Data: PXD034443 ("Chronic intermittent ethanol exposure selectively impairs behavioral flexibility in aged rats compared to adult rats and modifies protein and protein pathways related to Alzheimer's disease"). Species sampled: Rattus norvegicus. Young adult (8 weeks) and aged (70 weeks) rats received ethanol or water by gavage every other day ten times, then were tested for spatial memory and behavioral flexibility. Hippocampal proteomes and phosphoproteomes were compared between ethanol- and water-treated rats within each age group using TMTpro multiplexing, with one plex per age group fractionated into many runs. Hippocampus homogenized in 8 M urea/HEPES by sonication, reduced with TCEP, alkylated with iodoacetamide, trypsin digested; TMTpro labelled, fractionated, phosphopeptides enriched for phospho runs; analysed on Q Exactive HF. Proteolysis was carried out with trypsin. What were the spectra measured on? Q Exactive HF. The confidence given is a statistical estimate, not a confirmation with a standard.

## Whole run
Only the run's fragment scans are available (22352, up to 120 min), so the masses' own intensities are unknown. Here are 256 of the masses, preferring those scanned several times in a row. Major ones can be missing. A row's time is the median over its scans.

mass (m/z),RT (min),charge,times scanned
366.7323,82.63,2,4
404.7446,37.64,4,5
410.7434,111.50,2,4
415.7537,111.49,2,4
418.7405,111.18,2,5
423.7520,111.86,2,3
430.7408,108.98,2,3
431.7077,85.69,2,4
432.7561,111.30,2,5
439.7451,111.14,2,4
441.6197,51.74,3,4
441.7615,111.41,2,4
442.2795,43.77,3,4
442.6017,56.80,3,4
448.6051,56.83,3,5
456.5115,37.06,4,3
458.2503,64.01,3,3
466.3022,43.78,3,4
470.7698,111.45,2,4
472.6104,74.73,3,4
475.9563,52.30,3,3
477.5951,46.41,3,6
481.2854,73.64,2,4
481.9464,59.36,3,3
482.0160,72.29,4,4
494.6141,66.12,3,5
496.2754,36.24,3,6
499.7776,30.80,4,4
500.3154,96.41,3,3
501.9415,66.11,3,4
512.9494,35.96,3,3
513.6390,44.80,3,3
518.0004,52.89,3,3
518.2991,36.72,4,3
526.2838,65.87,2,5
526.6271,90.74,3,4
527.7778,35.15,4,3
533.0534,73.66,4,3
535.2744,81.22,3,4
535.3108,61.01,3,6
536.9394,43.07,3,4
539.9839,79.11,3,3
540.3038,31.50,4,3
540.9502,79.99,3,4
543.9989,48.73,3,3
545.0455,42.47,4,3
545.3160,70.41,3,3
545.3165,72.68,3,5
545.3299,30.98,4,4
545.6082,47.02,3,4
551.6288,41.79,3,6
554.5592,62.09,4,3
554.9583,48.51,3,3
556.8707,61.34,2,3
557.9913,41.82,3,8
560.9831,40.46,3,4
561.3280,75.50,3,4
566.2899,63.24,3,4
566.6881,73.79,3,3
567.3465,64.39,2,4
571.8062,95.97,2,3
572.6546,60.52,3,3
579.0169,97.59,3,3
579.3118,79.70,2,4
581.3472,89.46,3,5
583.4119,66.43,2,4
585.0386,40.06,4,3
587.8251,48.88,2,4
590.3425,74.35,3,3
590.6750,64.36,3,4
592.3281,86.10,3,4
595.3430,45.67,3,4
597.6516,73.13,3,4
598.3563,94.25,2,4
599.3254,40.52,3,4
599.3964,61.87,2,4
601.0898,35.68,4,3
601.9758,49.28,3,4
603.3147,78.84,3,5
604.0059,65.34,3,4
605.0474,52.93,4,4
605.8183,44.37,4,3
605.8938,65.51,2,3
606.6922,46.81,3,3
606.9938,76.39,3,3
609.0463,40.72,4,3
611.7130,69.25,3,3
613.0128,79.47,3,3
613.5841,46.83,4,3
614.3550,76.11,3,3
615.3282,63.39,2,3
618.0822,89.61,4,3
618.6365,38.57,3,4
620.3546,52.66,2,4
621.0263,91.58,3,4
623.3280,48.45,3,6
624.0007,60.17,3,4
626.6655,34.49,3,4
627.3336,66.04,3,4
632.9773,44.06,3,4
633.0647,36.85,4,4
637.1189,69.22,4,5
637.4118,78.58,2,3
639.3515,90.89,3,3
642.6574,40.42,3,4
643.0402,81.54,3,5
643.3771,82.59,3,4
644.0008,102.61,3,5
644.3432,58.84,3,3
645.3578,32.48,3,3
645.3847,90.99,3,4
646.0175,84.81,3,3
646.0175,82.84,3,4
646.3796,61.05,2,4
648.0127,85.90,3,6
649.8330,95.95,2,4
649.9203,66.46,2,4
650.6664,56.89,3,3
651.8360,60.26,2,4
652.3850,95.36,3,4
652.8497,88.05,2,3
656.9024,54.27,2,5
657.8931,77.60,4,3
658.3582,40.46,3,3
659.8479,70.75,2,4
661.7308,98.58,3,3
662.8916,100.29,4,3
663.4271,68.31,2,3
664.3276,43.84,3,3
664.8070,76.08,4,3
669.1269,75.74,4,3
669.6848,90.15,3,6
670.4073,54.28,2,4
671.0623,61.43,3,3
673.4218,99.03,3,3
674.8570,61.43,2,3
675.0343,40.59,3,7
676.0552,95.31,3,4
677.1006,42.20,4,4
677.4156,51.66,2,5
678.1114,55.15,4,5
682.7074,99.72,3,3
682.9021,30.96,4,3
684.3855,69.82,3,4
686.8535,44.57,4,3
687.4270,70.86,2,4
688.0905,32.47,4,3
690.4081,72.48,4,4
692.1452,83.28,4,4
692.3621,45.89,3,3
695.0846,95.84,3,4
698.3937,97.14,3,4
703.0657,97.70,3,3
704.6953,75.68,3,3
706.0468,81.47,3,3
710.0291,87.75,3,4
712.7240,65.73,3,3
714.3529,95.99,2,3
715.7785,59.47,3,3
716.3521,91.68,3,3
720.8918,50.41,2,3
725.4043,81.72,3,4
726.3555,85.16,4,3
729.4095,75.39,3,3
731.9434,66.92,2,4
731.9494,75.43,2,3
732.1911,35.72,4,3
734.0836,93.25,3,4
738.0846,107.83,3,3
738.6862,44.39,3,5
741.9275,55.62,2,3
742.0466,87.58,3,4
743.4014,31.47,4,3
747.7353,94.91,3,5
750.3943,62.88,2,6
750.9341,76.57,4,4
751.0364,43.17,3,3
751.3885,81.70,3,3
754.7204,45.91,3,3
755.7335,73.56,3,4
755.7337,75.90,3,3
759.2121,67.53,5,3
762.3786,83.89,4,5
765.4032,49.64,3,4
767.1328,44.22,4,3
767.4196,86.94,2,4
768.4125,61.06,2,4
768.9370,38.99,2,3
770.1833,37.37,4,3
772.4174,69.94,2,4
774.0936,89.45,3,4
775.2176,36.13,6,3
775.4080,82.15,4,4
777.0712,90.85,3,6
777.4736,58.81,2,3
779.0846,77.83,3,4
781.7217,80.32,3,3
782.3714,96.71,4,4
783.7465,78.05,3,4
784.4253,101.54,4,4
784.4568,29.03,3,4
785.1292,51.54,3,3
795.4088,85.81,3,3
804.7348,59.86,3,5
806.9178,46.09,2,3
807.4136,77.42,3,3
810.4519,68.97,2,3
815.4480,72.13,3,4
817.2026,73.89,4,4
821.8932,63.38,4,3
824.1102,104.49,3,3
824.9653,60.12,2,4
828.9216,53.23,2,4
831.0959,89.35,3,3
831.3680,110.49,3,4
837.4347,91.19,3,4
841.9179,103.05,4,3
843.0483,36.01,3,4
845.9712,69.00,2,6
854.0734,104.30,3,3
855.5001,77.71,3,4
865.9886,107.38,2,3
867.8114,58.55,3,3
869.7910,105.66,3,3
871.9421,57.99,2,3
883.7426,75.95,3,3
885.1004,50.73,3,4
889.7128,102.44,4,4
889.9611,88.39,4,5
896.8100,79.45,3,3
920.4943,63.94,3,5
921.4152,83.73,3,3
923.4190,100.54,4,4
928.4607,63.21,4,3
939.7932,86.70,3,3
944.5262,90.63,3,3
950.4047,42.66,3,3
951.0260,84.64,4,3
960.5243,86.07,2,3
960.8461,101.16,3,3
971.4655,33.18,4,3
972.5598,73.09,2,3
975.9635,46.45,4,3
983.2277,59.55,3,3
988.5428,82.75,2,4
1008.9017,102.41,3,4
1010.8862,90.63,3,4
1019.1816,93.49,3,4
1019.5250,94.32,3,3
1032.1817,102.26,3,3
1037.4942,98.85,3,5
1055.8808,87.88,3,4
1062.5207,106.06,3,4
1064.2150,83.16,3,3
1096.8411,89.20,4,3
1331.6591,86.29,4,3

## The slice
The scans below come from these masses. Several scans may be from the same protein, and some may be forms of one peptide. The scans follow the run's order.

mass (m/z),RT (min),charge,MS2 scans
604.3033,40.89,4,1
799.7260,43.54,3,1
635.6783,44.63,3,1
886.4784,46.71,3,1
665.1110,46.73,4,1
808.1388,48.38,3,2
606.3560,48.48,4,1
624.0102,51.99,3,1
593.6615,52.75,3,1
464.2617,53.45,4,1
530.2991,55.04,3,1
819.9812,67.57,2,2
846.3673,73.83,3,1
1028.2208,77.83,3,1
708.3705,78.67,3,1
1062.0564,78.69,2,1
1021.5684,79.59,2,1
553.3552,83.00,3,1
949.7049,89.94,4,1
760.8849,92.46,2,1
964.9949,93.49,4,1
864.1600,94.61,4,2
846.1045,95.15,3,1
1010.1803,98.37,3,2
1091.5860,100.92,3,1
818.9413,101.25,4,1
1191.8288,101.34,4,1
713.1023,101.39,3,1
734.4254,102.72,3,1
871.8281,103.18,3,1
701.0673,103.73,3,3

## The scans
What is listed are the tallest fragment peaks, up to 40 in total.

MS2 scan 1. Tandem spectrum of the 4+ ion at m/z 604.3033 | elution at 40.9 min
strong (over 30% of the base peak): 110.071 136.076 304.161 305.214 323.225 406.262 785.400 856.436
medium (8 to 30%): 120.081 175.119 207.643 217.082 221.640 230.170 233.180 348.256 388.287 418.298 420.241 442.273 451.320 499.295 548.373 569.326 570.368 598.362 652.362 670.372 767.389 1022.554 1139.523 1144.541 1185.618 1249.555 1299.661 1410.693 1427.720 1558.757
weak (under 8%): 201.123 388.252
Possible sequences:
1. [TMTpro]-TYTDAMQNYNGK[TMTpro]DER: 0.99
Ions assigned:
- imm(Y), 136.076
- y1, 175.119
- internal TD, 217.082
- y2, 304.161
- whole tag, 305.214
- b1, 406.262
- b2, 569.326
- b3-H2O, 652.362
- b3, 670.372
- b4-H2O, 767.389
- b4, 785.400
- b5, 856.436
- y6, 1022.554
- y7, 1185.618
- y8, 1299.661
- y9-NH3, 1410.693
- y9, 1427.720
- y10, 1558.757

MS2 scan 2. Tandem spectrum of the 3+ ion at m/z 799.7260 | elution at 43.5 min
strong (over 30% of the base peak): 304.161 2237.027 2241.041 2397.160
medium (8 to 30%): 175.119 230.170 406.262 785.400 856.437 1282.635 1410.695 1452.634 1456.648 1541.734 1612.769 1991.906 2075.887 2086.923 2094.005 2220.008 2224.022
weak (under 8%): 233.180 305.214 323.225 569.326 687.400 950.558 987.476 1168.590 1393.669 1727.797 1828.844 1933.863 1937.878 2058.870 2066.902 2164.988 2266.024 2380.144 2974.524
Against scan 1, this peptide measures about 17.03 Da lighter. Recurring here: that scan's b1, b2, b4, b5, y1 and y2. Moved by the same mass: scan 1's y7 to 1168.590, y8 to 1282.635, y9 to 1410.695, y10 to 1541.734.
Possible sequences:
1. [TMTpro]-TYTDAMQNYN[Ammonia-loss]GK[TMTpro]DER: 0.50
2. [TMTpro]-TYTDAMQN[Ammonia-loss]YNGK[TMTpro]DER: 0.15
3. [TMTpro]-TYTDAMQ[Ammonia-loss]NYNGK[TMTpro]DER: 0.05
The doubt is over which residue is modified.
Ions assigned (first sequence):
- y1, 175.119
- y2, 304.161
- whole tag, 305.214
- b1, 406.262
- b2, 569.326
- b4, 785.400
- b5, 856.437
- b6, 987.476
- y7, 1168.590
- y8, 1282.635
- y9-NH3, 1393.669
- y9, 1410.695
- y10, 1541.734
- y11, 1612.769
- y12, 1727.797
- y13, 1828.844
- y14, 1991.906
- b13, 2094.005
- prec, 2397.160

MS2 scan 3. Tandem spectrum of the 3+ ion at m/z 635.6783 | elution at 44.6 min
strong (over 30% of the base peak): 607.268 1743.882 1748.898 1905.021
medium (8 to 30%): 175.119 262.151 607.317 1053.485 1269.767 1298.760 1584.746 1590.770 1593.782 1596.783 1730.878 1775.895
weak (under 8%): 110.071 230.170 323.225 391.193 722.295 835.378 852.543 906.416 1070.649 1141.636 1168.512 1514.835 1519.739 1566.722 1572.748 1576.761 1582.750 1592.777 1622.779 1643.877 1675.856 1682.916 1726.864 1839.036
Possible sequences:
1. [TMTpro]-K[TMTpro]DFALDSEESR: 0.99
Ions assigned:
- y1, 175.119
- y2, 262.151
- y3, 391.193
- y5, 607.268
- y6, 722.295
- y7, 835.378
- b2, 852.543
- y8, 906.416
- y9, 1053.485
- b4, 1070.649
- y10, 1168.512
- b6, 1298.760
- b8, 1514.835
- b9, 1643.877
- prec, 1905.021

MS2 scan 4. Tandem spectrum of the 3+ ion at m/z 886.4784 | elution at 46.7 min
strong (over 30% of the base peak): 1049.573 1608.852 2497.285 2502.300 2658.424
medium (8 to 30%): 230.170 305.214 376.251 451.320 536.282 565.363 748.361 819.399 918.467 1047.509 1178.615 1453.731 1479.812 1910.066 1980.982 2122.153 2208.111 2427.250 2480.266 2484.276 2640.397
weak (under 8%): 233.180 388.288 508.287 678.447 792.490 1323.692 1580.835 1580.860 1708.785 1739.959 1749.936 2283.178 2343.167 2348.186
Possible sequences:
1. [TMTpro]-AC[Carbamidomethyl]PDAVEK[TMTpro]EPC[Carbamidomethyl]NLNK[TMTpro]: 0.99
Ions assigned:
- whole tag, 305.214
- b1, 376.251
- y1, 451.320
- a2, 508.287
- b2, 536.282
- y2, 565.363
- y3, 678.447
- b4, 748.361
- y4, 792.490
- b5, 819.399
- b6, 918.467
- b7, 1047.509
- y6, 1049.573
- y7, 1178.615
- b8, 1479.812
- a9, 1580.860
- b9, 1608.852
- y9, 1739.959
- y11, 1910.066
- y13, 2122.153

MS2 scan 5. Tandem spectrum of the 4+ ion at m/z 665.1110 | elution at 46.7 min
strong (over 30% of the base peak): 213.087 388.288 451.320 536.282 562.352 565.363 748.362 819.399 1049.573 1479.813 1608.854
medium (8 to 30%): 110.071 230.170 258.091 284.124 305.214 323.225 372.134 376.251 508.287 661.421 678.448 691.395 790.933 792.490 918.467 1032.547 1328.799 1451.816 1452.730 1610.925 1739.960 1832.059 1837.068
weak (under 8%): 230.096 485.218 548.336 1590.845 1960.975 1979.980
The same neutral mass as scan 4, at another charge and at about the same time. The peaks in common include scan 4's b8, b9, y1, y2, y3, y4, y6 and y9.
Possible sequences:
1. [TMTpro]-AC[Carbamidomethyl]PDAVEK[TMTpro]EPC[Carbamidomethyl]NLNK[TMTpro]: 0.99
Ions assigned:
- internal PD, 213.087
- internal C[Carbamidomethyl]P-CO, 230.096
- internal C[Carbamidomethyl]P, 258.091
- internal PDA, 284.124
- whole tag, 305.214
- internal PC[Carbamidomethyl]N, 372.134
- b1, 376.251
- y1, 451.320
- internal PC[Carbamidomethyl]NL, 485.218
- a2, 508.287
- b2, 536.282
- y2-NH3, 548.336
- internal EK[TMTpro], 562.352
- y2, 565.363
- y3-NH3, 661.421
- y3, 678.448
- internal EK[TMTpro]E, 691.395
- b4, 748.362
- y4, 792.490
- b5, 819.399
- b6, 918.467
- y6-NH3, 1032.547
- y6, 1049.573
- a8, 1451.816
- b8, 1479.813
- b9-H2O, 1590.845
- b9, 1608.854
- y8, 1610.925
- y9, 1739.960
- b12, 1979.980

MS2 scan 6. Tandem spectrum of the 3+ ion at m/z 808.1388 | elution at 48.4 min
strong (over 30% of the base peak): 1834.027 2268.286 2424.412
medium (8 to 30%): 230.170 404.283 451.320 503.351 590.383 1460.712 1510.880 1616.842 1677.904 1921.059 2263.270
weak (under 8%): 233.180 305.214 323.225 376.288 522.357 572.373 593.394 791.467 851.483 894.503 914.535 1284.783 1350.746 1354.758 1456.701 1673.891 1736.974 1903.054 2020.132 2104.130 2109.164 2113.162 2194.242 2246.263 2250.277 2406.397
Possible sequences:
1. [TMTpro]-VVSPPEPEK[TMTpro]EEAAK[TMTpro]: 0.99
Ions assigned:
- whole tag, 305.214
- a1, 376.288
- b1, 404.283
- y1, 451.320
- b2, 503.351
- y2, 522.357
- b3-H2O, 572.373
- b3, 590.383
- y3, 593.394
- y5, 851.483

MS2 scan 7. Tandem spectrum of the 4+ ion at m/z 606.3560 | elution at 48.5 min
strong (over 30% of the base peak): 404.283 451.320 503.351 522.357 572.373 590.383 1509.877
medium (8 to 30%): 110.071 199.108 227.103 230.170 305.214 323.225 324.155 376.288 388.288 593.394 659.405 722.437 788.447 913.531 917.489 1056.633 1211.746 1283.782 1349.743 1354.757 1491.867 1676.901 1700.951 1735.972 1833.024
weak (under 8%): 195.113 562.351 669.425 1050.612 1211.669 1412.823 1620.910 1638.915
Same neutral mass as scan 6, at another charge and at about the same time. Recurring here: that scan's b1, b2, b3, y1, y2 and y3.
Possible sequences:
1. [TMTpro]-VVSPPEPEK[TMTpro]EEAAK[TMTpro]: 0.99
Ions assigned:
- internal PP, 195.113
- internal PE-CO, 199.108
- internal PE, 227.103
- whole tag, 305.214
- internal PPE, 324.155
- a1, 376.288
- b1, 404.283
- y1, 451.320
- b2, 503.351
- y2, 522.357
- internal EK[TMTpro], 562.351
- b3-H2O, 572.373
- b3, 590.383
- y3, 593.394
- internal PEK[TMTpro], 659.405
- b4-H2O, 669.425
- y4, 722.437
- internal EPEK[TMTpro], 788.447
- b6, 913.531
- internal PEK[TMTpro]EE, 917.489
- y6, 1283.782
- y7, 1412.823
- y8-H2O, 1491.867
- y8, 1509.877
- y9-H2O, 1620.910
- y9, 1638.915
- y10, 1735.972
- y11, 1833.024

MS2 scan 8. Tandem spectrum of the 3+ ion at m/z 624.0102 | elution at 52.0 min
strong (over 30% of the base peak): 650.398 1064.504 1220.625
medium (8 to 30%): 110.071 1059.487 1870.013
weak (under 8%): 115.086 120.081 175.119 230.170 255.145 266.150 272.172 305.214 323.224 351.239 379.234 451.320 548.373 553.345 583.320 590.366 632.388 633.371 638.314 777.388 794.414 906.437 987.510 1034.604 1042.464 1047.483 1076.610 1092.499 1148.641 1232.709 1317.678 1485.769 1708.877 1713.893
Possible sequences:
1. [TMTpro]-SMDRPLTDPPALPR: 0.99
Ions assigned:
- y1, 175.119
- y2-NH3, 255.145
- internal PPA, 266.150
- y2, 272.172
- whole tag, 305.214
- internal PPAL, 379.234
- y5, 553.345
- y6-NH3, 633.371
- b3, 638.314
- y6, 650.398
- b4-NH3, 777.388
- b4, 794.414
- y10, 1076.610
- b8, 1220.625
- y11, 1232.709
- b9, 1317.678
- b11, 1485.769
- prec, 1870.013

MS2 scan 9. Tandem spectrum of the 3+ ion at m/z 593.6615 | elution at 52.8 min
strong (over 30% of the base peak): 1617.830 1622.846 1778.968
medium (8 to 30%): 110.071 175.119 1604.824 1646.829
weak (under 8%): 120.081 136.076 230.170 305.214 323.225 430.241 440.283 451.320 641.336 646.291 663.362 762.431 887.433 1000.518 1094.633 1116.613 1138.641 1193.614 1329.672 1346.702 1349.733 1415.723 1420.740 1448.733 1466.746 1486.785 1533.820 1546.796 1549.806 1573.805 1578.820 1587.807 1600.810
Possible sequences: no peptide assigned

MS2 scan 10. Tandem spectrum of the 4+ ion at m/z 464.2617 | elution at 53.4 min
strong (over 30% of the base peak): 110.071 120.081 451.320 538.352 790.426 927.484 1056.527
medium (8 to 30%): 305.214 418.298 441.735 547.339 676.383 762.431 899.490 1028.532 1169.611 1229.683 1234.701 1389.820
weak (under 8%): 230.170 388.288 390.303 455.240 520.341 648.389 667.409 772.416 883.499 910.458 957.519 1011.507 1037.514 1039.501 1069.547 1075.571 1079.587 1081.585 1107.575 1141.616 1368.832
Possible sequences:
1. [TMTpro]-LEENHELFSK[TMTpro]: 0.99
Ions assigned:
- imm(H), 110.071
- imm(F), 120.081
- whole tag, 305.214
- a1, 390.303
- b1, 418.298
- y1, 451.320
- b5-H2O²⁺, 455.240
- y2-H2O, 520.341
- y2, 538.352
- b2, 547.339
- a3, 648.389
- y3-H2O, 667.409
- b3, 676.383
- a4, 762.431
- b4-H2O, 772.416
- b4, 790.426
- a5, 899.490
- b5-NH3, 910.458
- b5, 927.484
- a6, 1028.532
- b6-NH3, 1039.501
- b6, 1056.527
- a7, 1141.616
- b7, 1169.611

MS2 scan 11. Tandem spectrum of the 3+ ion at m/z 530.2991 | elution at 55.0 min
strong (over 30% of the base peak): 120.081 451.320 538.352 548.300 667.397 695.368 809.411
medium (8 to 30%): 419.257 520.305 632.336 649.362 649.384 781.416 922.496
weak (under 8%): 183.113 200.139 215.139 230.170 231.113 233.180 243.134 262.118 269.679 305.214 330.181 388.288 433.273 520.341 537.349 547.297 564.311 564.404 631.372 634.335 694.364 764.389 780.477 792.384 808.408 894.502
Possible sequences:
1. [TMTpro]-NEFNLESK[TMTpro]: 0.99
Ions assigned:
- imm(F), 120.081
- internal LE-CO, 215.139
- internal LE, 243.134
- internal FN, 262.118
- y2²⁺, 269.679
- whole tag, 305.214
- b1, 419.257
- y1, 451.320
- a2, 520.305
- y2-H2O, 520.341
- y2, 538.352
- b2, 548.300
- y3-H2O, 649.384
- y3, 667.397
- b3, 695.368
- y4, 780.477
- a4, 781.416
- b4-NH3, 792.384
- b4, 809.411
- a5, 894.502
- b5, 922.496

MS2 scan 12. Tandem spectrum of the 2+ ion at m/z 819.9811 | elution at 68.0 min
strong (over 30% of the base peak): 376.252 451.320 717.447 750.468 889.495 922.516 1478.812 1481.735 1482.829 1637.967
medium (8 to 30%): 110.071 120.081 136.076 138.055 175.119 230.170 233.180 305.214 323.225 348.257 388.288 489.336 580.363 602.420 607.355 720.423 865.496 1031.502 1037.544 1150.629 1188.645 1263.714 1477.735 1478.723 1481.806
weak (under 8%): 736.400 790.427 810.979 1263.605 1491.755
Possible sequences:
1. [TMTpro]-AILDGN[Deamidated]GLEK[TMTpro]: 0.99
Ions assigned:
- whole tag, 305.214
- a1, 348.257
- b1, 376.252
- y1, 451.320
- b2, 489.336
- y2, 580.363
- b3, 602.420
- b4, 717.447
- y4, 750.468
- prec-H2O²⁺, 810.979
- y5, 865.496
- b6, 889.495
- y6, 922.516
- y7, 1037.544
- y8, 1150.629
- b9, 1188.645
- y9, 1263.714

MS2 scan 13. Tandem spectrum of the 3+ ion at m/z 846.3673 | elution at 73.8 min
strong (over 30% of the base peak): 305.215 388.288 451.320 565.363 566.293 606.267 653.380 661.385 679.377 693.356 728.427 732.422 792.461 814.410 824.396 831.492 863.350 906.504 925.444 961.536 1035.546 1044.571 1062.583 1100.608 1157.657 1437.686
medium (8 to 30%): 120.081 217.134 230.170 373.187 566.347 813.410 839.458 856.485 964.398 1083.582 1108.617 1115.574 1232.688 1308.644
Possible sequences:
1. [TMTpro]-DC[Carbamidomethyl]IMTPYSDWTPC[Carbamidomethyl]PSSC[Carbamidomethyl]R: 0.90
Ions assigned:
- whole tag, 305.215
- y5, 606.267
- b3, 693.356
- b4, 824.396
- y7, 863.350
- b5, 925.444
- y8, 964.398
Probably co-isolated: [TMTpro]-TC[Carbamidomethyl]LLNETGDEPFQYK[TMTpro]N, charge 3, m/z 846.43; its peaks: y2 565.363, b2 566.293, b3 679.377, y3 728.427, b4 792.461, y4 856.485, b5 906.504, b6 1035.546, y6 1100.608, b9 1308.644, b10 1437.686

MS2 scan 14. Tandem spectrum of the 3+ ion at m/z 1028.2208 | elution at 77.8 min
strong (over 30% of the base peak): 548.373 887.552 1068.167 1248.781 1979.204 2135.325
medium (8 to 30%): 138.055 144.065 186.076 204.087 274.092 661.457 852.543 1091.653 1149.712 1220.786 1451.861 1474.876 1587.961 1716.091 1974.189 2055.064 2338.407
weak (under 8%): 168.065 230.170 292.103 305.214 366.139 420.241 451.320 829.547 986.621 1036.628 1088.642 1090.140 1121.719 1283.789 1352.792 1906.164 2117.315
Possible sequences:
1. [TMTpro]-DK[TMTpro]PS[Glycan:O-HexNAc1Hex1NeuAc2]LVPELPK[TMTpro]: 0.90
Ions assigned:
- HexNAc fragment oxonium, 138.055
- HexNAc fragment oxonium, 144.065
- HexNAc-2H2O oxonium, 168.065
- HexNAc-H2O oxonium, 186.076
- HexNAc oxonium, 204.087
- NeuAc-H2O oxonium, 274.092
- NeuAc oxonium, 292.103
- whole tag, 305.214
- HexHexNAc oxonium, 366.139
- b1, 420.241
- y1, 451.320
- y2, 548.373
- y3, 661.457
- b2, 852.543
- y5, 887.552
- y6, 986.621
- b4, 1036.628
- Y0²⁺, 1068.167
- a5, 1121.719
- b5, 1149.712
- a6, 1220.786
- b6, 1248.781
- y9, 1283.789
- b8, 1474.876
- b9, 1587.961
- y10, 1716.091
- Y0, 2135.325
- Y1, 2338.407

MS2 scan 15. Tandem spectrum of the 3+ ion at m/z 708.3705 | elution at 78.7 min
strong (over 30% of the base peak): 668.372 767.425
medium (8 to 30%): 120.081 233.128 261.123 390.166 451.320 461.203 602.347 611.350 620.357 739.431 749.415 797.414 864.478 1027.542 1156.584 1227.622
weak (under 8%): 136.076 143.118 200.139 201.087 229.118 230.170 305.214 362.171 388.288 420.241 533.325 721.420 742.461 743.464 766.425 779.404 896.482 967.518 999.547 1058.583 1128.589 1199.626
Possible sequences:
1. [TMTpro]-DLSFPYEAVEGC[Carbamidomethyl]K[TMTpro]: 0.99
Ions assigned:
- imm(F), 120.081
- imm(Y), 136.076
- internal EA, 201.087
- internal VE, 229.118
- internal PY-CO, 233.128
- internal PY, 261.123
- whole tag, 305.214
- internal PYE, 390.166
- b1, 420.241
- y1, 451.320
- internal PYEA, 461.203
- b2, 533.325
- b3-H2O, 602.347
- y2, 611.350
- b3, 620.357
- y3, 668.372
- a4, 739.431
- b4-H2O, 749.415
- b4, 767.425
- y4-H2O, 779.404
- y4, 797.414
- b5, 864.478
- y5, 896.482
- y6, 967.518
- a6, 999.547
- b6, 1027.542
- a7, 1128.589
- b7, 1156.584
- a8, 1199.626
- b8, 1227.622

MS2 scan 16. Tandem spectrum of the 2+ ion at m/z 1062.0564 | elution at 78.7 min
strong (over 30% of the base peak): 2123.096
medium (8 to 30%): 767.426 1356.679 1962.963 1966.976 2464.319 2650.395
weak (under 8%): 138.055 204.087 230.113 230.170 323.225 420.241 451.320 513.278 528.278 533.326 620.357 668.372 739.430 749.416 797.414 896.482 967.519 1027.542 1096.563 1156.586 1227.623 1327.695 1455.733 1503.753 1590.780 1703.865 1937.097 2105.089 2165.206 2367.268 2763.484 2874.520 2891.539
The same neutral mass as scan 15, in a different charge state and at about the same time. Recurring here: that scan's b6, b7, b8, y1, y3, y4, y5 and y6.
Possible sequences:
1. [TMTpro]-DLSFPYEAVEGC[Carbamidomethyl]K[TMTpro]: 0.99
Ions assigned:
- b1, 420.241
- y1, 451.320
- b2, 533.326
- b3, 620.357
- y3, 668.372
- a4, 739.430
- b4-H2O, 749.416
- b4, 767.426
- y4, 797.414
- y5, 896.482
- y6, 967.519
- b6, 1027.542
- y7, 1096.563
- b7, 1156.586
- b8, 1227.623
- y9, 1356.679
- b10, 1455.733
- y10, 1503.753
- y11, 1590.780
- y12, 1703.865
- prec, 2123.096

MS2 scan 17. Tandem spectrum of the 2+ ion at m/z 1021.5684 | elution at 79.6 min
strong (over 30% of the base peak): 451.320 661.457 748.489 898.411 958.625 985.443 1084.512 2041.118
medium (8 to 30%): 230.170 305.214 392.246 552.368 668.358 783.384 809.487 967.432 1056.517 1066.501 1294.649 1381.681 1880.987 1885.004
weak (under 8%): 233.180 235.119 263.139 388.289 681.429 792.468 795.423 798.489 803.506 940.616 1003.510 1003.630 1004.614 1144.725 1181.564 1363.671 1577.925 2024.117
Possible sequences:
1. [TMTpro]-SFEDDSVPLSPLK[TMTpro]: 0.99
Ions assigned:
- whole tag, 305.214
- b1, 392.246
- y1, 451.320
- y3, 661.457
- b3, 668.358
- y4, 748.489
- b4, 783.384
- b5, 898.411
- y6-H2O, 940.616
- y6, 958.625
- b6-H2O, 967.432
- b6, 985.443
- a7, 1056.517
- b7-H2O, 1066.501
- b7, 1084.512
- y8, 1144.725
- b8, 1181.564
- b9, 1294.649
- b10-H2O, 1363.671
- b10, 1381.681

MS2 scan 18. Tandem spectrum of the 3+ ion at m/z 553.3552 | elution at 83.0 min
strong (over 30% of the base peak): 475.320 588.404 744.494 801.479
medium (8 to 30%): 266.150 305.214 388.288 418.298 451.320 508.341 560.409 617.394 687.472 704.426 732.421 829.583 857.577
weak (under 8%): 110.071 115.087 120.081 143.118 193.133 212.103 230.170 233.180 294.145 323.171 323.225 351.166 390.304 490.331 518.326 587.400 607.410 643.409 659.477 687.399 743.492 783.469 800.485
Possible sequences: none found

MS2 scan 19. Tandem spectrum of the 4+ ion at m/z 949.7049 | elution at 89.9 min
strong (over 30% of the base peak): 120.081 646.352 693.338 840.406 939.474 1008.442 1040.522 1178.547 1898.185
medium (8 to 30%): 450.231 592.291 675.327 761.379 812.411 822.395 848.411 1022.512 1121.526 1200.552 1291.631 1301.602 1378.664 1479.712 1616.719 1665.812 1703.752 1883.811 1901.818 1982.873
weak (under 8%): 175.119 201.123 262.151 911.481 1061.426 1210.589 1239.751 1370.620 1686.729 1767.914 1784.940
Possible sequences:
1. [TMTpro]-GDDTFVTC[Carbamidomethyl]TSNNSQSVLSVTSLGLC[Carbamidomethyl]SDPVSTSR: 0.99
Ions assigned:
- imm(F), 120.081
- y1, 175.119
- internal VT, 201.123
- y2, 262.151
- y4, 450.231
- b3, 592.291
- y6, 646.352
- b4-H2O, 675.327
- b4, 693.338
- y7, 761.379
- a5, 812.411
- b5-H2O, 822.395
- b5, 840.406
- y8, 848.411
- a6, 911.481
- b6, 939.474
- y9, 1008.442
- b7-H2O, 1022.512
- b7, 1040.522
- y10, 1121.526
- y11, 1178.547
- b8, 1200.552
- y12, 1291.631
- b9, 1301.602
- b10-H2O, 1370.620
- y13, 1378.664
- y14, 1479.712
- b12, 1616.719
- y16, 1665.812
- b13-NH3, 1686.729
- b13, 1703.752
- b15-NH3, 1901.818

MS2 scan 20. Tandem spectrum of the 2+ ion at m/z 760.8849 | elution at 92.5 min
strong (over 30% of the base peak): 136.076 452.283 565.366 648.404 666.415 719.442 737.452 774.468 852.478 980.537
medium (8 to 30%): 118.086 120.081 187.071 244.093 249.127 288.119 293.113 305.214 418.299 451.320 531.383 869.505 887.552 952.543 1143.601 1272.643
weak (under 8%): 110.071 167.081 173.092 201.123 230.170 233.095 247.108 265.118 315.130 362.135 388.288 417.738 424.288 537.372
Possible sequences:
1. [TMTpro]-FITAN[Deamidated]QYEMV: 0.99
Ions assigned:
- y1, 118.086
- imm(F), 120.081
- imm(Y), 136.076
- internal TA, 173.092
- internal AN[Deamidated], 187.071
- internal N[Deamidated]Q, 244.093
- y2, 249.127
- internal YE-CO, 265.118
- internal TAN[Deamidated], 288.119
- internal YE, 293.113
- whole tag, 305.214
- internal AN[Deamidated]Q, 315.130
- a1, 424.288
- b1, 452.283
- a2, 537.372
- b2, 565.366
- b3-H2O, 648.404
- b3, 666.415
- b4-H2O, 719.442
- b4, 737.452
- b5, 852.478
- a6, 952.543
- b6, 980.537
- b7, 1143.601
- b8, 1272.643

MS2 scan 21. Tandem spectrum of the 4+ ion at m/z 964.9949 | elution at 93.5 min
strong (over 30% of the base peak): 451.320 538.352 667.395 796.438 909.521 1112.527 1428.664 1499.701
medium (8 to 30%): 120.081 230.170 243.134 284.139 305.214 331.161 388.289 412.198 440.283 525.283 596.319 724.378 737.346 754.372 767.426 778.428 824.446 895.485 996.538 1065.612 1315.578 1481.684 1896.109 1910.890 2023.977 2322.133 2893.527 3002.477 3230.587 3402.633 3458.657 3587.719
Possible sequences:
1. [TMTpro]-MNEETGADYLAPWQLAQVADGGGLGVIEESK[TMTpro]: 0.90
Ions assigned:
- internal IE, 243.134
- internal PW, 284.139
- whole tag, 305.214
- internal PWQ, 412.198
- y1, 451.320
- internal PWQL, 525.283
- y2, 538.352
- internal PWQLA, 596.319
- y3, 667.395
- y12-NH3²⁺, 724.378
- y4-H2O, 778.428
- y4, 796.438
- y5, 909.521
- y7, 1065.612
- b9, 1315.578
- b10, 1428.664
- b11-H2O, 1481.684
- b11, 1499.701
- b14, 1910.890
- b15, 2023.977
- b18, 2322.133

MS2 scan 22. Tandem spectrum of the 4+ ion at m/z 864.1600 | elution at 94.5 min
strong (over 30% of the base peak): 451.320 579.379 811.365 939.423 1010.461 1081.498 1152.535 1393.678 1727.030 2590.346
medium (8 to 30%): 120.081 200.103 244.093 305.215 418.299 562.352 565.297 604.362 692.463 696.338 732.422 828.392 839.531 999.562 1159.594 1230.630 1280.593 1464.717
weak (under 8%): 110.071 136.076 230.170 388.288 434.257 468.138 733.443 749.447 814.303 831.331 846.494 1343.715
Possible sequences:
1. [TMTpro]-EMMDQAAAQLAQDNC[Carbamidomethyl]ELAC[Carbamidomethyl]C[Carbamidomethyl]FIQK[TMTpro]: 0.99
Ions assigned:
- imm(F), 120.081
- internal QA, 200.103
- internal DQ, 244.093
- whole tag, 305.215
- b1, 434.257
- y1, 451.320
- internal C[Carbamidomethyl]C[Carbamidomethyl]F, 468.138
- y2-NH3, 562.352
- b2, 565.297
- y2, 579.379
- y3, 692.463
- b3, 696.338
- b4, 811.365
- y4, 839.531
- b5, 939.423
- y5, 999.562
- b6, 1010.461
- b7, 1081.498
- b8, 1152.535
- y6, 1159.594
- y7, 1230.630
- b9, 1280.593
- y8, 1343.715
- b10, 1393.678
- b11, 1464.717

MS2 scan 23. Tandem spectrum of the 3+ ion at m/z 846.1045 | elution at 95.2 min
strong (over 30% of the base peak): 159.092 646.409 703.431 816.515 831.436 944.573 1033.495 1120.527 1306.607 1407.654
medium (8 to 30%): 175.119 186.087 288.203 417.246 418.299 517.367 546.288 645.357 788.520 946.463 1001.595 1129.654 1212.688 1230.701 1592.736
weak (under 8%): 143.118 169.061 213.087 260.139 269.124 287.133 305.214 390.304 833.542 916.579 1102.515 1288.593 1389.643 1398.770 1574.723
Possible sequences:
1. [TMTpro]-LVEGLQGQTWSSDWVEELR: 0.99
Ions assigned:
- imm(W), 159.092
- y1, 175.119
- internal QG, 186.087
- internal GQT-H2O, 269.124
- internal GQT, 287.133
- y2, 288.203
- whole tag, 305.214
- a1, 390.304
- y3, 417.246
- b1, 418.299
- b2, 517.367
- y4, 546.288
- y5, 645.357
- b3, 646.409
- b4, 703.431
- a5, 788.520
- b5, 816.515
- y6, 831.436
- a6, 916.579
- b6, 944.573
- y7, 946.463
- b7, 1001.595
- y8, 1033.495
- y9-H2O, 1102.515
- y9, 1120.527
- b8, 1129.654
- b9-H2O, 1212.688
- b9, 1230.701
- y10-H2O, 1288.593
- y10, 1306.607
- y11-H2O, 1389.643
- b10-H2O, 1398.770
- y11, 1407.654
- y13-H2O, 1574.723
- y13, 1592.736

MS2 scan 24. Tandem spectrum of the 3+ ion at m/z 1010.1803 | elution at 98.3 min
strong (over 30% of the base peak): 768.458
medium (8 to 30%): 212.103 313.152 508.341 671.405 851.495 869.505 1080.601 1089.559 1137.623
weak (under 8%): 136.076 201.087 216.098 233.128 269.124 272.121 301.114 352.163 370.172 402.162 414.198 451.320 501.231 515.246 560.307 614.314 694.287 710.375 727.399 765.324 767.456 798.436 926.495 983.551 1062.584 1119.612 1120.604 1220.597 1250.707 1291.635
Possible sequences:
1. VTNGELLAQYMAEAASELGPNTPYGK[TMTpro]: 0.99
Ions assigned:
- imm(Y), 136.076
- internal AE, 201.087
- internal PN, 212.103
- internal TN, 216.098
- internal GPN, 269.124
- internal NGE, 301.114
- internal PNT, 313.152
- internal GPNT, 370.172
- internal TNGE, 402.162
- internal NGEL, 414.198
- y1, 451.320
- b5, 501.231
- y2, 508.341
- y8-H2O²⁺, 560.307
- b6, 614.314
- y3, 671.405
- b7-NH3, 710.375
- b7, 727.399
- y4, 768.458
- b8, 798.436
- y5-H2O, 851.495
- y5, 869.505
- b9, 926.495
- y6, 983.551
- y7-H2O, 1062.584
- y7, 1080.601
- b10, 1089.559
- y8-H2O, 1119.612
- y8-NH3, 1120.604
- y8, 1137.623
- b11, 1220.597
- y9, 1250.707
- b12, 1291.635

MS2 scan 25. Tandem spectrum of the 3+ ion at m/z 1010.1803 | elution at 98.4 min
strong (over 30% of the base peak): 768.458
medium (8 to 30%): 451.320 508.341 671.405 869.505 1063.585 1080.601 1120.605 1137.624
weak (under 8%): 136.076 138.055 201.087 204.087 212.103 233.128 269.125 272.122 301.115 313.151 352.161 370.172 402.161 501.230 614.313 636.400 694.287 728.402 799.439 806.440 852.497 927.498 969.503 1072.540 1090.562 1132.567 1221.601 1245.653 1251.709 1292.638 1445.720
The same precursor as scan 24 and at about the same time. The peaks in common include that scan's b6, y1, y2, y3, y4, y5, y7 and y8.
Possible sequences:
1. VTNGELLAQYMAEAASELGPNTPYGK[TMTpro]: 0.90
Ions assigned:
- imm(Y), 136.076
- internal AE, 201.087
- internal PN, 212.103
- internal GPN, 269.125
- internal AEA, 272.122
- internal NGE, 301.115
- internal PNT, 313.151
- internal GPNT, 370.172
- internal TNGE, 402.161
- y1, 451.320
- b5, 501.230
- y2, 508.341
- b6, 614.313
- y3, 671.405
- y4, 768.458
- y5, 869.505
- b10-NH3, 1072.540
- y7, 1080.601
- y8-NH3, 1120.605
- y8, 1137.624

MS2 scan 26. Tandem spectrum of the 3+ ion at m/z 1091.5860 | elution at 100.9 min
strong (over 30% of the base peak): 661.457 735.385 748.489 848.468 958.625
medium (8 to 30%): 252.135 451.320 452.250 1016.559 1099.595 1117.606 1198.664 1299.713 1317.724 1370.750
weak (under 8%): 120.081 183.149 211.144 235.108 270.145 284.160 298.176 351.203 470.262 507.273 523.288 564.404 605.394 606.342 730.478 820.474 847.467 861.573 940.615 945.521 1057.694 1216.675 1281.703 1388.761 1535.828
Relative to scan 17, this peptide measures about 1230.61 Da heavier. Shared peaks include that scan's y1, y3, y4 and y6.
Possible sequences:
1. [TMTpro]-SDVEIPATVTAFSFEDDSVPLSPLK[TMTpro]: 0.99
Ions assigned:
- imm(F), 120.081
- internal IP-CO, 183.149
- internal IP, 211.144
- internal FS, 235.108
- internal PAT-H2O, 252.135
- internal PAT, 270.145
- internal SVP, 284.160
- internal PLS, 298.176
- y1, 451.320
- internal PATVT, 470.262
- b2, 507.273
- y2, 564.404
- b3, 606.342
- y3, 661.457
- y4-H2O, 730.478
- b4, 735.385
- y4, 748.489
- a5, 820.474
- b5, 848.468
- y5, 861.573
- y6-H2O, 940.615
- b6, 945.521
- y6, 958.625
- b7, 1016.559
- y7, 1057.694
- b8-H2O, 1099.595
- b8, 1117.606
- b9-H2O, 1198.664
- b9, 1216.675
- b10-H2O, 1299.713
- b10, 1317.724
- b11-H2O, 1370.750
- b11, 1388.761
- b12, 1535.828

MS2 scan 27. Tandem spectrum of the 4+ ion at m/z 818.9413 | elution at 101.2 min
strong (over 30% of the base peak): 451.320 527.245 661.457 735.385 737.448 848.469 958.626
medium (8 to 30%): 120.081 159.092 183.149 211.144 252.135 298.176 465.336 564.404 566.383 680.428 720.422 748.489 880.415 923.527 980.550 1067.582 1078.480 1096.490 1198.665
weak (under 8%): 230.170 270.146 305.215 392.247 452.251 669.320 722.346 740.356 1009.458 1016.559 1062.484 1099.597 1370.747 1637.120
The same neutral mass as scan 26, in a different charge state and at about the same time. Recurring here: that scan's b4, b5, b7, y1, y2, y3, y4 and y6.
Possible sequences:
1. [TMTpro]-SDVEIPATVTAFSFEDDSVPLSPLK[TMTpro]: 0.90
Ions assigned:
- imm(F), 120.081
- internal IP-CO, 183.149
- internal IP, 211.144
- internal PAT-H2O, 252.135
- internal PAT, 270.146
- internal PLS, 298.176
- whole tag, 305.215
- b1, 392.247
- y1, 451.320
- y2, 564.404
- y3, 661.457
- b4, 735.385
- y4, 748.489
- b5, 848.469
- y6, 958.626
- b7, 1016.559
- b8-H2O, 1099.597
- b9-H2O, 1198.665
- b11-H2O, 1370.747

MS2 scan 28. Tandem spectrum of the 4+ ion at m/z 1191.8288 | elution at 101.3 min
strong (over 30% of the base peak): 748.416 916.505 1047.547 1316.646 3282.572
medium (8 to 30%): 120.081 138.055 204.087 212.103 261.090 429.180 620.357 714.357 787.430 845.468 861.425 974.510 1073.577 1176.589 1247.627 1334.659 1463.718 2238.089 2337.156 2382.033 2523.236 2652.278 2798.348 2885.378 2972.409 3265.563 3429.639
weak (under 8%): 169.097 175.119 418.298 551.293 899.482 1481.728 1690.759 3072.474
Possible sequences:
1. [TMTpro]-LSDQPAMEASFPNVSSFEWVK[TMTpro]DEEDEDVLFYTFQR: 0.99
Ions assigned:
- imm(F), 120.081
- internal PA, 169.097
- y1, 175.119
- internal PN, 212.103
- internal ME, 261.090
- b1, 418.298
- internal PAME, 429.180
- y4, 551.293
- b3, 620.357
- y5, 714.357
- b4, 748.416
- b5, 845.468
- y6, 861.425
- b6-NH3, 899.482
- b6, 916.505
- y7, 974.510
- b7, 1047.547
- y8, 1073.577
- b8, 1176.589
- b9, 1247.627
- b10-H2O, 1316.646
- b10, 1334.659
- b11-H2O, 1463.718
- b11, 1481.728
- y13, 1690.759
- y15, 2238.089
- y16, 2337.156
- y17, 2523.236
- y18, 2652.278
- y22, 3072.474
- y24-H2O, 3265.563
- b25-H2O, 3429.639

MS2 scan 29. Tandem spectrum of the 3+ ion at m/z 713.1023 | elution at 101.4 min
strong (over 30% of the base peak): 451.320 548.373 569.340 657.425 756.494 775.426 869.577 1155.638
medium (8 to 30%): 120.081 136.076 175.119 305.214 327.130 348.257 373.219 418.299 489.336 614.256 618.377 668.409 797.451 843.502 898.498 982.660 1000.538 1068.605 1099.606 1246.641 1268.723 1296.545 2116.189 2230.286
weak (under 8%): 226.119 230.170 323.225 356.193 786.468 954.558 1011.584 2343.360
Possible sequences:
1. [TMTpro]-LAPAVLLSGLTEVPVPTR: 0.99
Ions assigned:
- y1, 175.119
- whole tag, 305.214
- y3-NH3, 356.193
- y3, 373.219
- b1, 418.299
- b2, 489.336
- y5, 569.340
- b4, 657.425
- y6, 668.409
- b5, 756.494
- y7, 797.451
- b6, 869.577
- y8, 898.498
- b7, 982.660
- y9, 1011.584
- y10, 1068.605
- y11, 1155.638
- y12, 1268.723

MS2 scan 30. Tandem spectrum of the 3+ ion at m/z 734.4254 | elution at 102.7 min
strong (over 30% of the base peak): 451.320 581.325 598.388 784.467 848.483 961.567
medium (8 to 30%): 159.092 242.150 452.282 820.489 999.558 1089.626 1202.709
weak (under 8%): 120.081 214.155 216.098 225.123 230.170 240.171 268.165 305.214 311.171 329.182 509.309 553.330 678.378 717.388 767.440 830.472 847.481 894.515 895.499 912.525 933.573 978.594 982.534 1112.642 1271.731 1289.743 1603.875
Possible sequences:
1. [TMTpro]-FEPGILQLSQWFK[TMTpro]: 0.99
Ions assigned:
- imm(F), 120.081
- imm(W), 159.092
- internal LQ-CO, 214.155
- internal SQ, 216.098
- internal LQ, 242.150
- internal PGI, 268.165
- whole tag, 305.214
- internal QLS-H2O, 311.171
- internal QLS, 329.182
- y1, 451.320
- b1, 452.282
- internal PGILQ, 509.309
- a2, 553.330
- b2, 581.325
- y2, 598.388
- b3, 678.378
- b4-H2O, 717.388
- y3-NH3, 767.440
- y3, 784.467
- a5, 820.489
- b5-H2O, 830.472
- b5, 848.483
- y4-H2O, 894.515
- y4-NH3, 895.499
- y4, 912.525
- a6, 933.573
- b6, 961.567
- y5-NH3, 982.534
- y5, 999.558
- b7, 1089.626
- y6, 1112.642
- b8, 1202.709
- b9-H2O, 1271.731
- b9, 1289.743
- b11, 1603.875

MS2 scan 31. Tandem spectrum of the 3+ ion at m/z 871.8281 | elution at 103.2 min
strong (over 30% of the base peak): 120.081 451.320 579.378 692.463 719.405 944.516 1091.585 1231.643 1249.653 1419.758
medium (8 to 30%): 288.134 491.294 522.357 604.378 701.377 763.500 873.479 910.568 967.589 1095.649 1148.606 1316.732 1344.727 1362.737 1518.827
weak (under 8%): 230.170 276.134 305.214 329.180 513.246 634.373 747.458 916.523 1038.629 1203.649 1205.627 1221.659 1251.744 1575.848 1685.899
Possible sequences:
1. [TMTpro]-WLDPGAFGTLGVGAGFALGAK[TMTpro]: 0.99
Ions assigned:
- imm(F), 120.081
- internal GAF, 276.134
- whole tag, 305.214
- internal GTLG, 329.180
- y1, 451.320
- b1, 491.294
- y2, 522.357
- y3, 579.378
- b2, 604.378
- y4, 692.463
- b3, 719.405
- y5, 763.500
- b5, 873.479
- y6, 910.568
- a6, 916.523
- b6, 944.516
- y7, 967.589
- y8, 1038.629
- b7, 1091.585
- y9, 1095.649
- b8, 1148.606
- a9, 1221.659
- b9-H2O, 1231.643
- b9, 1249.653
- y11, 1251.744
- b10-H2O, 1344.727
- b10, 1362.737
- b11, 1419.758
- b12, 1518.827
- b13, 1575.848
- b15-H2O, 1685.899

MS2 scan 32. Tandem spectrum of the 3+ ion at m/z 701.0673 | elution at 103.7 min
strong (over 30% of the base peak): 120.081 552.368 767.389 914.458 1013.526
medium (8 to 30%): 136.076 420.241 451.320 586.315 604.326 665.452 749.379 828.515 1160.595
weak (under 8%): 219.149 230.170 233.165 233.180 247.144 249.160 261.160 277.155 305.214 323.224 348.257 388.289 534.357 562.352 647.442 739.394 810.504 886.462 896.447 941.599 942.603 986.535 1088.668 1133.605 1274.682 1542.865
Possible sequences:
1. [TMTpro]-DPSYFVFLYLTK[TMTpro]: 0.99
Ions assigned:
- imm(F), 120.081
- imm(Y), 136.076
- internal FV-CO, 219.149
- internal FL-CO, 233.165
- internal FV, 247.144
- internal LY-CO, 249.160
- internal FL, 261.160
- internal LY, 277.155
- whole tag, 305.214
- b1, 420.241
- y1, 451.320
- y2-H2O, 534.357
- y2, 552.368
- b3-H2O, 586.315
- b3, 604.326
- y3-H2O, 647.442
- y3, 665.452
- a4, 739.394
- b4-H2O, 749.379
- b4, 767.389
- y4-H2O, 810.504
- y4, 828.515
- a5, 886.462
- b5-H2O, 896.447
- b5, 914.458
- y5, 941.599
- b6, 1013.526
- y6, 1088.668
- b7, 1160.595

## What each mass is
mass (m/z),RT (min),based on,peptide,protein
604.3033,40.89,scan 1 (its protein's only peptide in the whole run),[TMTpro]-TYTDAMQNYNGK[TMTpro]DER,Tspan7 (rests on one peptide)
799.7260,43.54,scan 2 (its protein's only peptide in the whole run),[TMTpro]-TYTDAMQNYN[Ammonia-loss]GK[TMTpro]DER (uncertain),"Tspan7, if the peptide is right (rests on one peptide)"
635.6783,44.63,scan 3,[TMTpro]-K[TMTpro]DFALDSEESR,Cnot1
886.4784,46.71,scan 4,[TMTpro]-AC[Carbamidomethyl]PDAVEK[TMTpro]EPC[Carbamidomethyl]NLNK[TMTpro],Thsd7a
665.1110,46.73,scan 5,[TMTpro]-AC[Carbamidomethyl]PDAVEK[TMTpro]EPC[Carbamidomethyl]NLNK[TMTpro],Thsd7a
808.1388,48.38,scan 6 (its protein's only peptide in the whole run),[TMTpro]-VVSPPEPEK[TMTpro]EEAAK[TMTpro],Ccar2 (rests on one peptide)
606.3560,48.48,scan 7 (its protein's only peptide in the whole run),[TMTpro]-VVSPPEPEK[TMTpro]EEAAK[TMTpro],Ccar2 (rests on one peptide)
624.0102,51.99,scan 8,[TMTpro]-SMDRPLTDPPALPR,a variant or close relative of Akap1
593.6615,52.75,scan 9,unknown,-
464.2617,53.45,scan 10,[TMTpro]-LEENHELFSK[TMTpro],Add3
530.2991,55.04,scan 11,[TMTpro]-NEFNLESK[TMTpro],Rab11a (or a close relative)
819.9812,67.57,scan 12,[TMTpro]-AILDGN[Deamidated]GLEK[TMTpro],Ptgr2
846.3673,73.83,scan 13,[TMTpro]-DC[Carbamidomethyl]IMTPYSDWTPC[Carbamidomethyl]PSSC[Carbamidomethyl]R,Thsd7a
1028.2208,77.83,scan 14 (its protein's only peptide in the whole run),[TMTpro]-DK[TMTpro]PS[Glycan:O-HexNAc1Hex1NeuAc2]LVPELPK[TMTpro],Cspg5 (rests on one peptide)
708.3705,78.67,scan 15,[TMTpro]-DLSFPYEAVEGC[Carbamidomethyl]K[TMTpro],Akap1
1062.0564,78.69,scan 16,[TMTpro]-DLSFPYEAVEGC[Carbamidomethyl]K[TMTpro],Akap1
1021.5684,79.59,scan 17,[TMTpro]-SFEDDSVPLSPLK[TMTpro],Add3
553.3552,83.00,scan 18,unknown,-
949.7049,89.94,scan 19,[TMTpro]-GDDTFVTC[Carbamidomethyl]TSNNSQSVLSVTSLGLC[Carbamidomethyl]SDPVSTSR,Akap1
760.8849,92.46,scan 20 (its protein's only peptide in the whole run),[TMTpro]-FITAN[Deamidated]QYEMV,Tspan7 (rests on one peptide)
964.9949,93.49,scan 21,[TMTpro]-MNEETGADYLAPWQLAQVADGGGLGVIEESK[TMTpro],Ptgr2
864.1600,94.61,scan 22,[TMTpro]-EMMDQAAAQLAQDNC[Carbamidomethyl]ELAC[Carbamidomethyl]C[Carbamidomethyl]FIQK[TMTpro],Cnot1
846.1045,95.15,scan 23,[TMTpro]-LVEGLQGQTWSSDWVEELR,Ilvbl
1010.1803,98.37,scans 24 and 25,VTNGELLAQYMAEAASELGPNTPYGK[TMTpro],Sh3glb2
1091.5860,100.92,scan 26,[TMTpro]-SDVEIPATVTAFSFEDDSVPLSPLK[TMTpro],Add3
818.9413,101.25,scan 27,[TMTpro]-SDVEIPATVTAFSFEDDSVPLSPLK[TMTpro],Add3
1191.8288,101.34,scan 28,[TMTpro]-LSDQPAMEASFPNVSSFEWVK[TMTpro]DEEDEDVLFYTFQR,Prepl
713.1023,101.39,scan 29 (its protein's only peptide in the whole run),[TMTpro]-LAPAVLLSGLTEVPVPTR,Slc4a7 (rests on one peptide)
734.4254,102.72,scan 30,[TMTpro]-FEPGILQLSQWFK[TMTpro],Ptgr2
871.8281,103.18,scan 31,[TMTpro]-WLDPGAFGTLGVGAGFALGAK[TMTpro],Ilvbl
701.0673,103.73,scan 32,[TMTpro]-DPSYFVFLYLTK[TMTpro],Prepl

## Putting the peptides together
- Scans 1 and 20: 2 peptides of Tetraspanin (Tspan7, A0A9K3Y7X8). These scans cover residues 123-137 and 240-249 of its 249 residues. Scan 2 may belong here too.
- Scans 3 and 22: 2 peptides of CCR4-NOT transcription complex, subunit 1 (Cnot1, G3V7M0). These scans cover residues 1426-1436 and 1486-1509 of its 2376 residues.
- Scans 4, 5 and 13: 2 peptides of Thrombospondin type-1 domain-containing protein 7A (Thsd7a, F1MA97). These scans cover residues 760-777 and 1192-1206 of its 1645 residues.
- Scans 8, 15, 16 and 19: 3 peptides of A-kinase anchor protein 1, mitochondrial (Akap1, O88884) or of its close relatives.
- Scans 10, 17, 26 and 27: 3 peptides of Gamma-adducin (Add3, Q62847). These scans cover residues 402-426 and 608-617 of its 705 residues.
- Scans 12, 21 and 30: 3 peptides of Prostaglandin reductase 2 (Ptgr2, Q5BK81). These scans cover residues 56-86, 107-116 and 296-308 of its 351 residues.
- Scans 23 and 31: 2 peptides of 2-hydroxyacyl-CoA lyase 2 (Ilvbl, A6K931). These scans cover residues 445-463 and 527-547 of its 672 residues.
- Scans 28 and 32: 2 peptides of Prolyl endopeptidase-like (Prepl, Q5HZA6). These scans cover residues 188-222 and 248-259 of its 726 residues.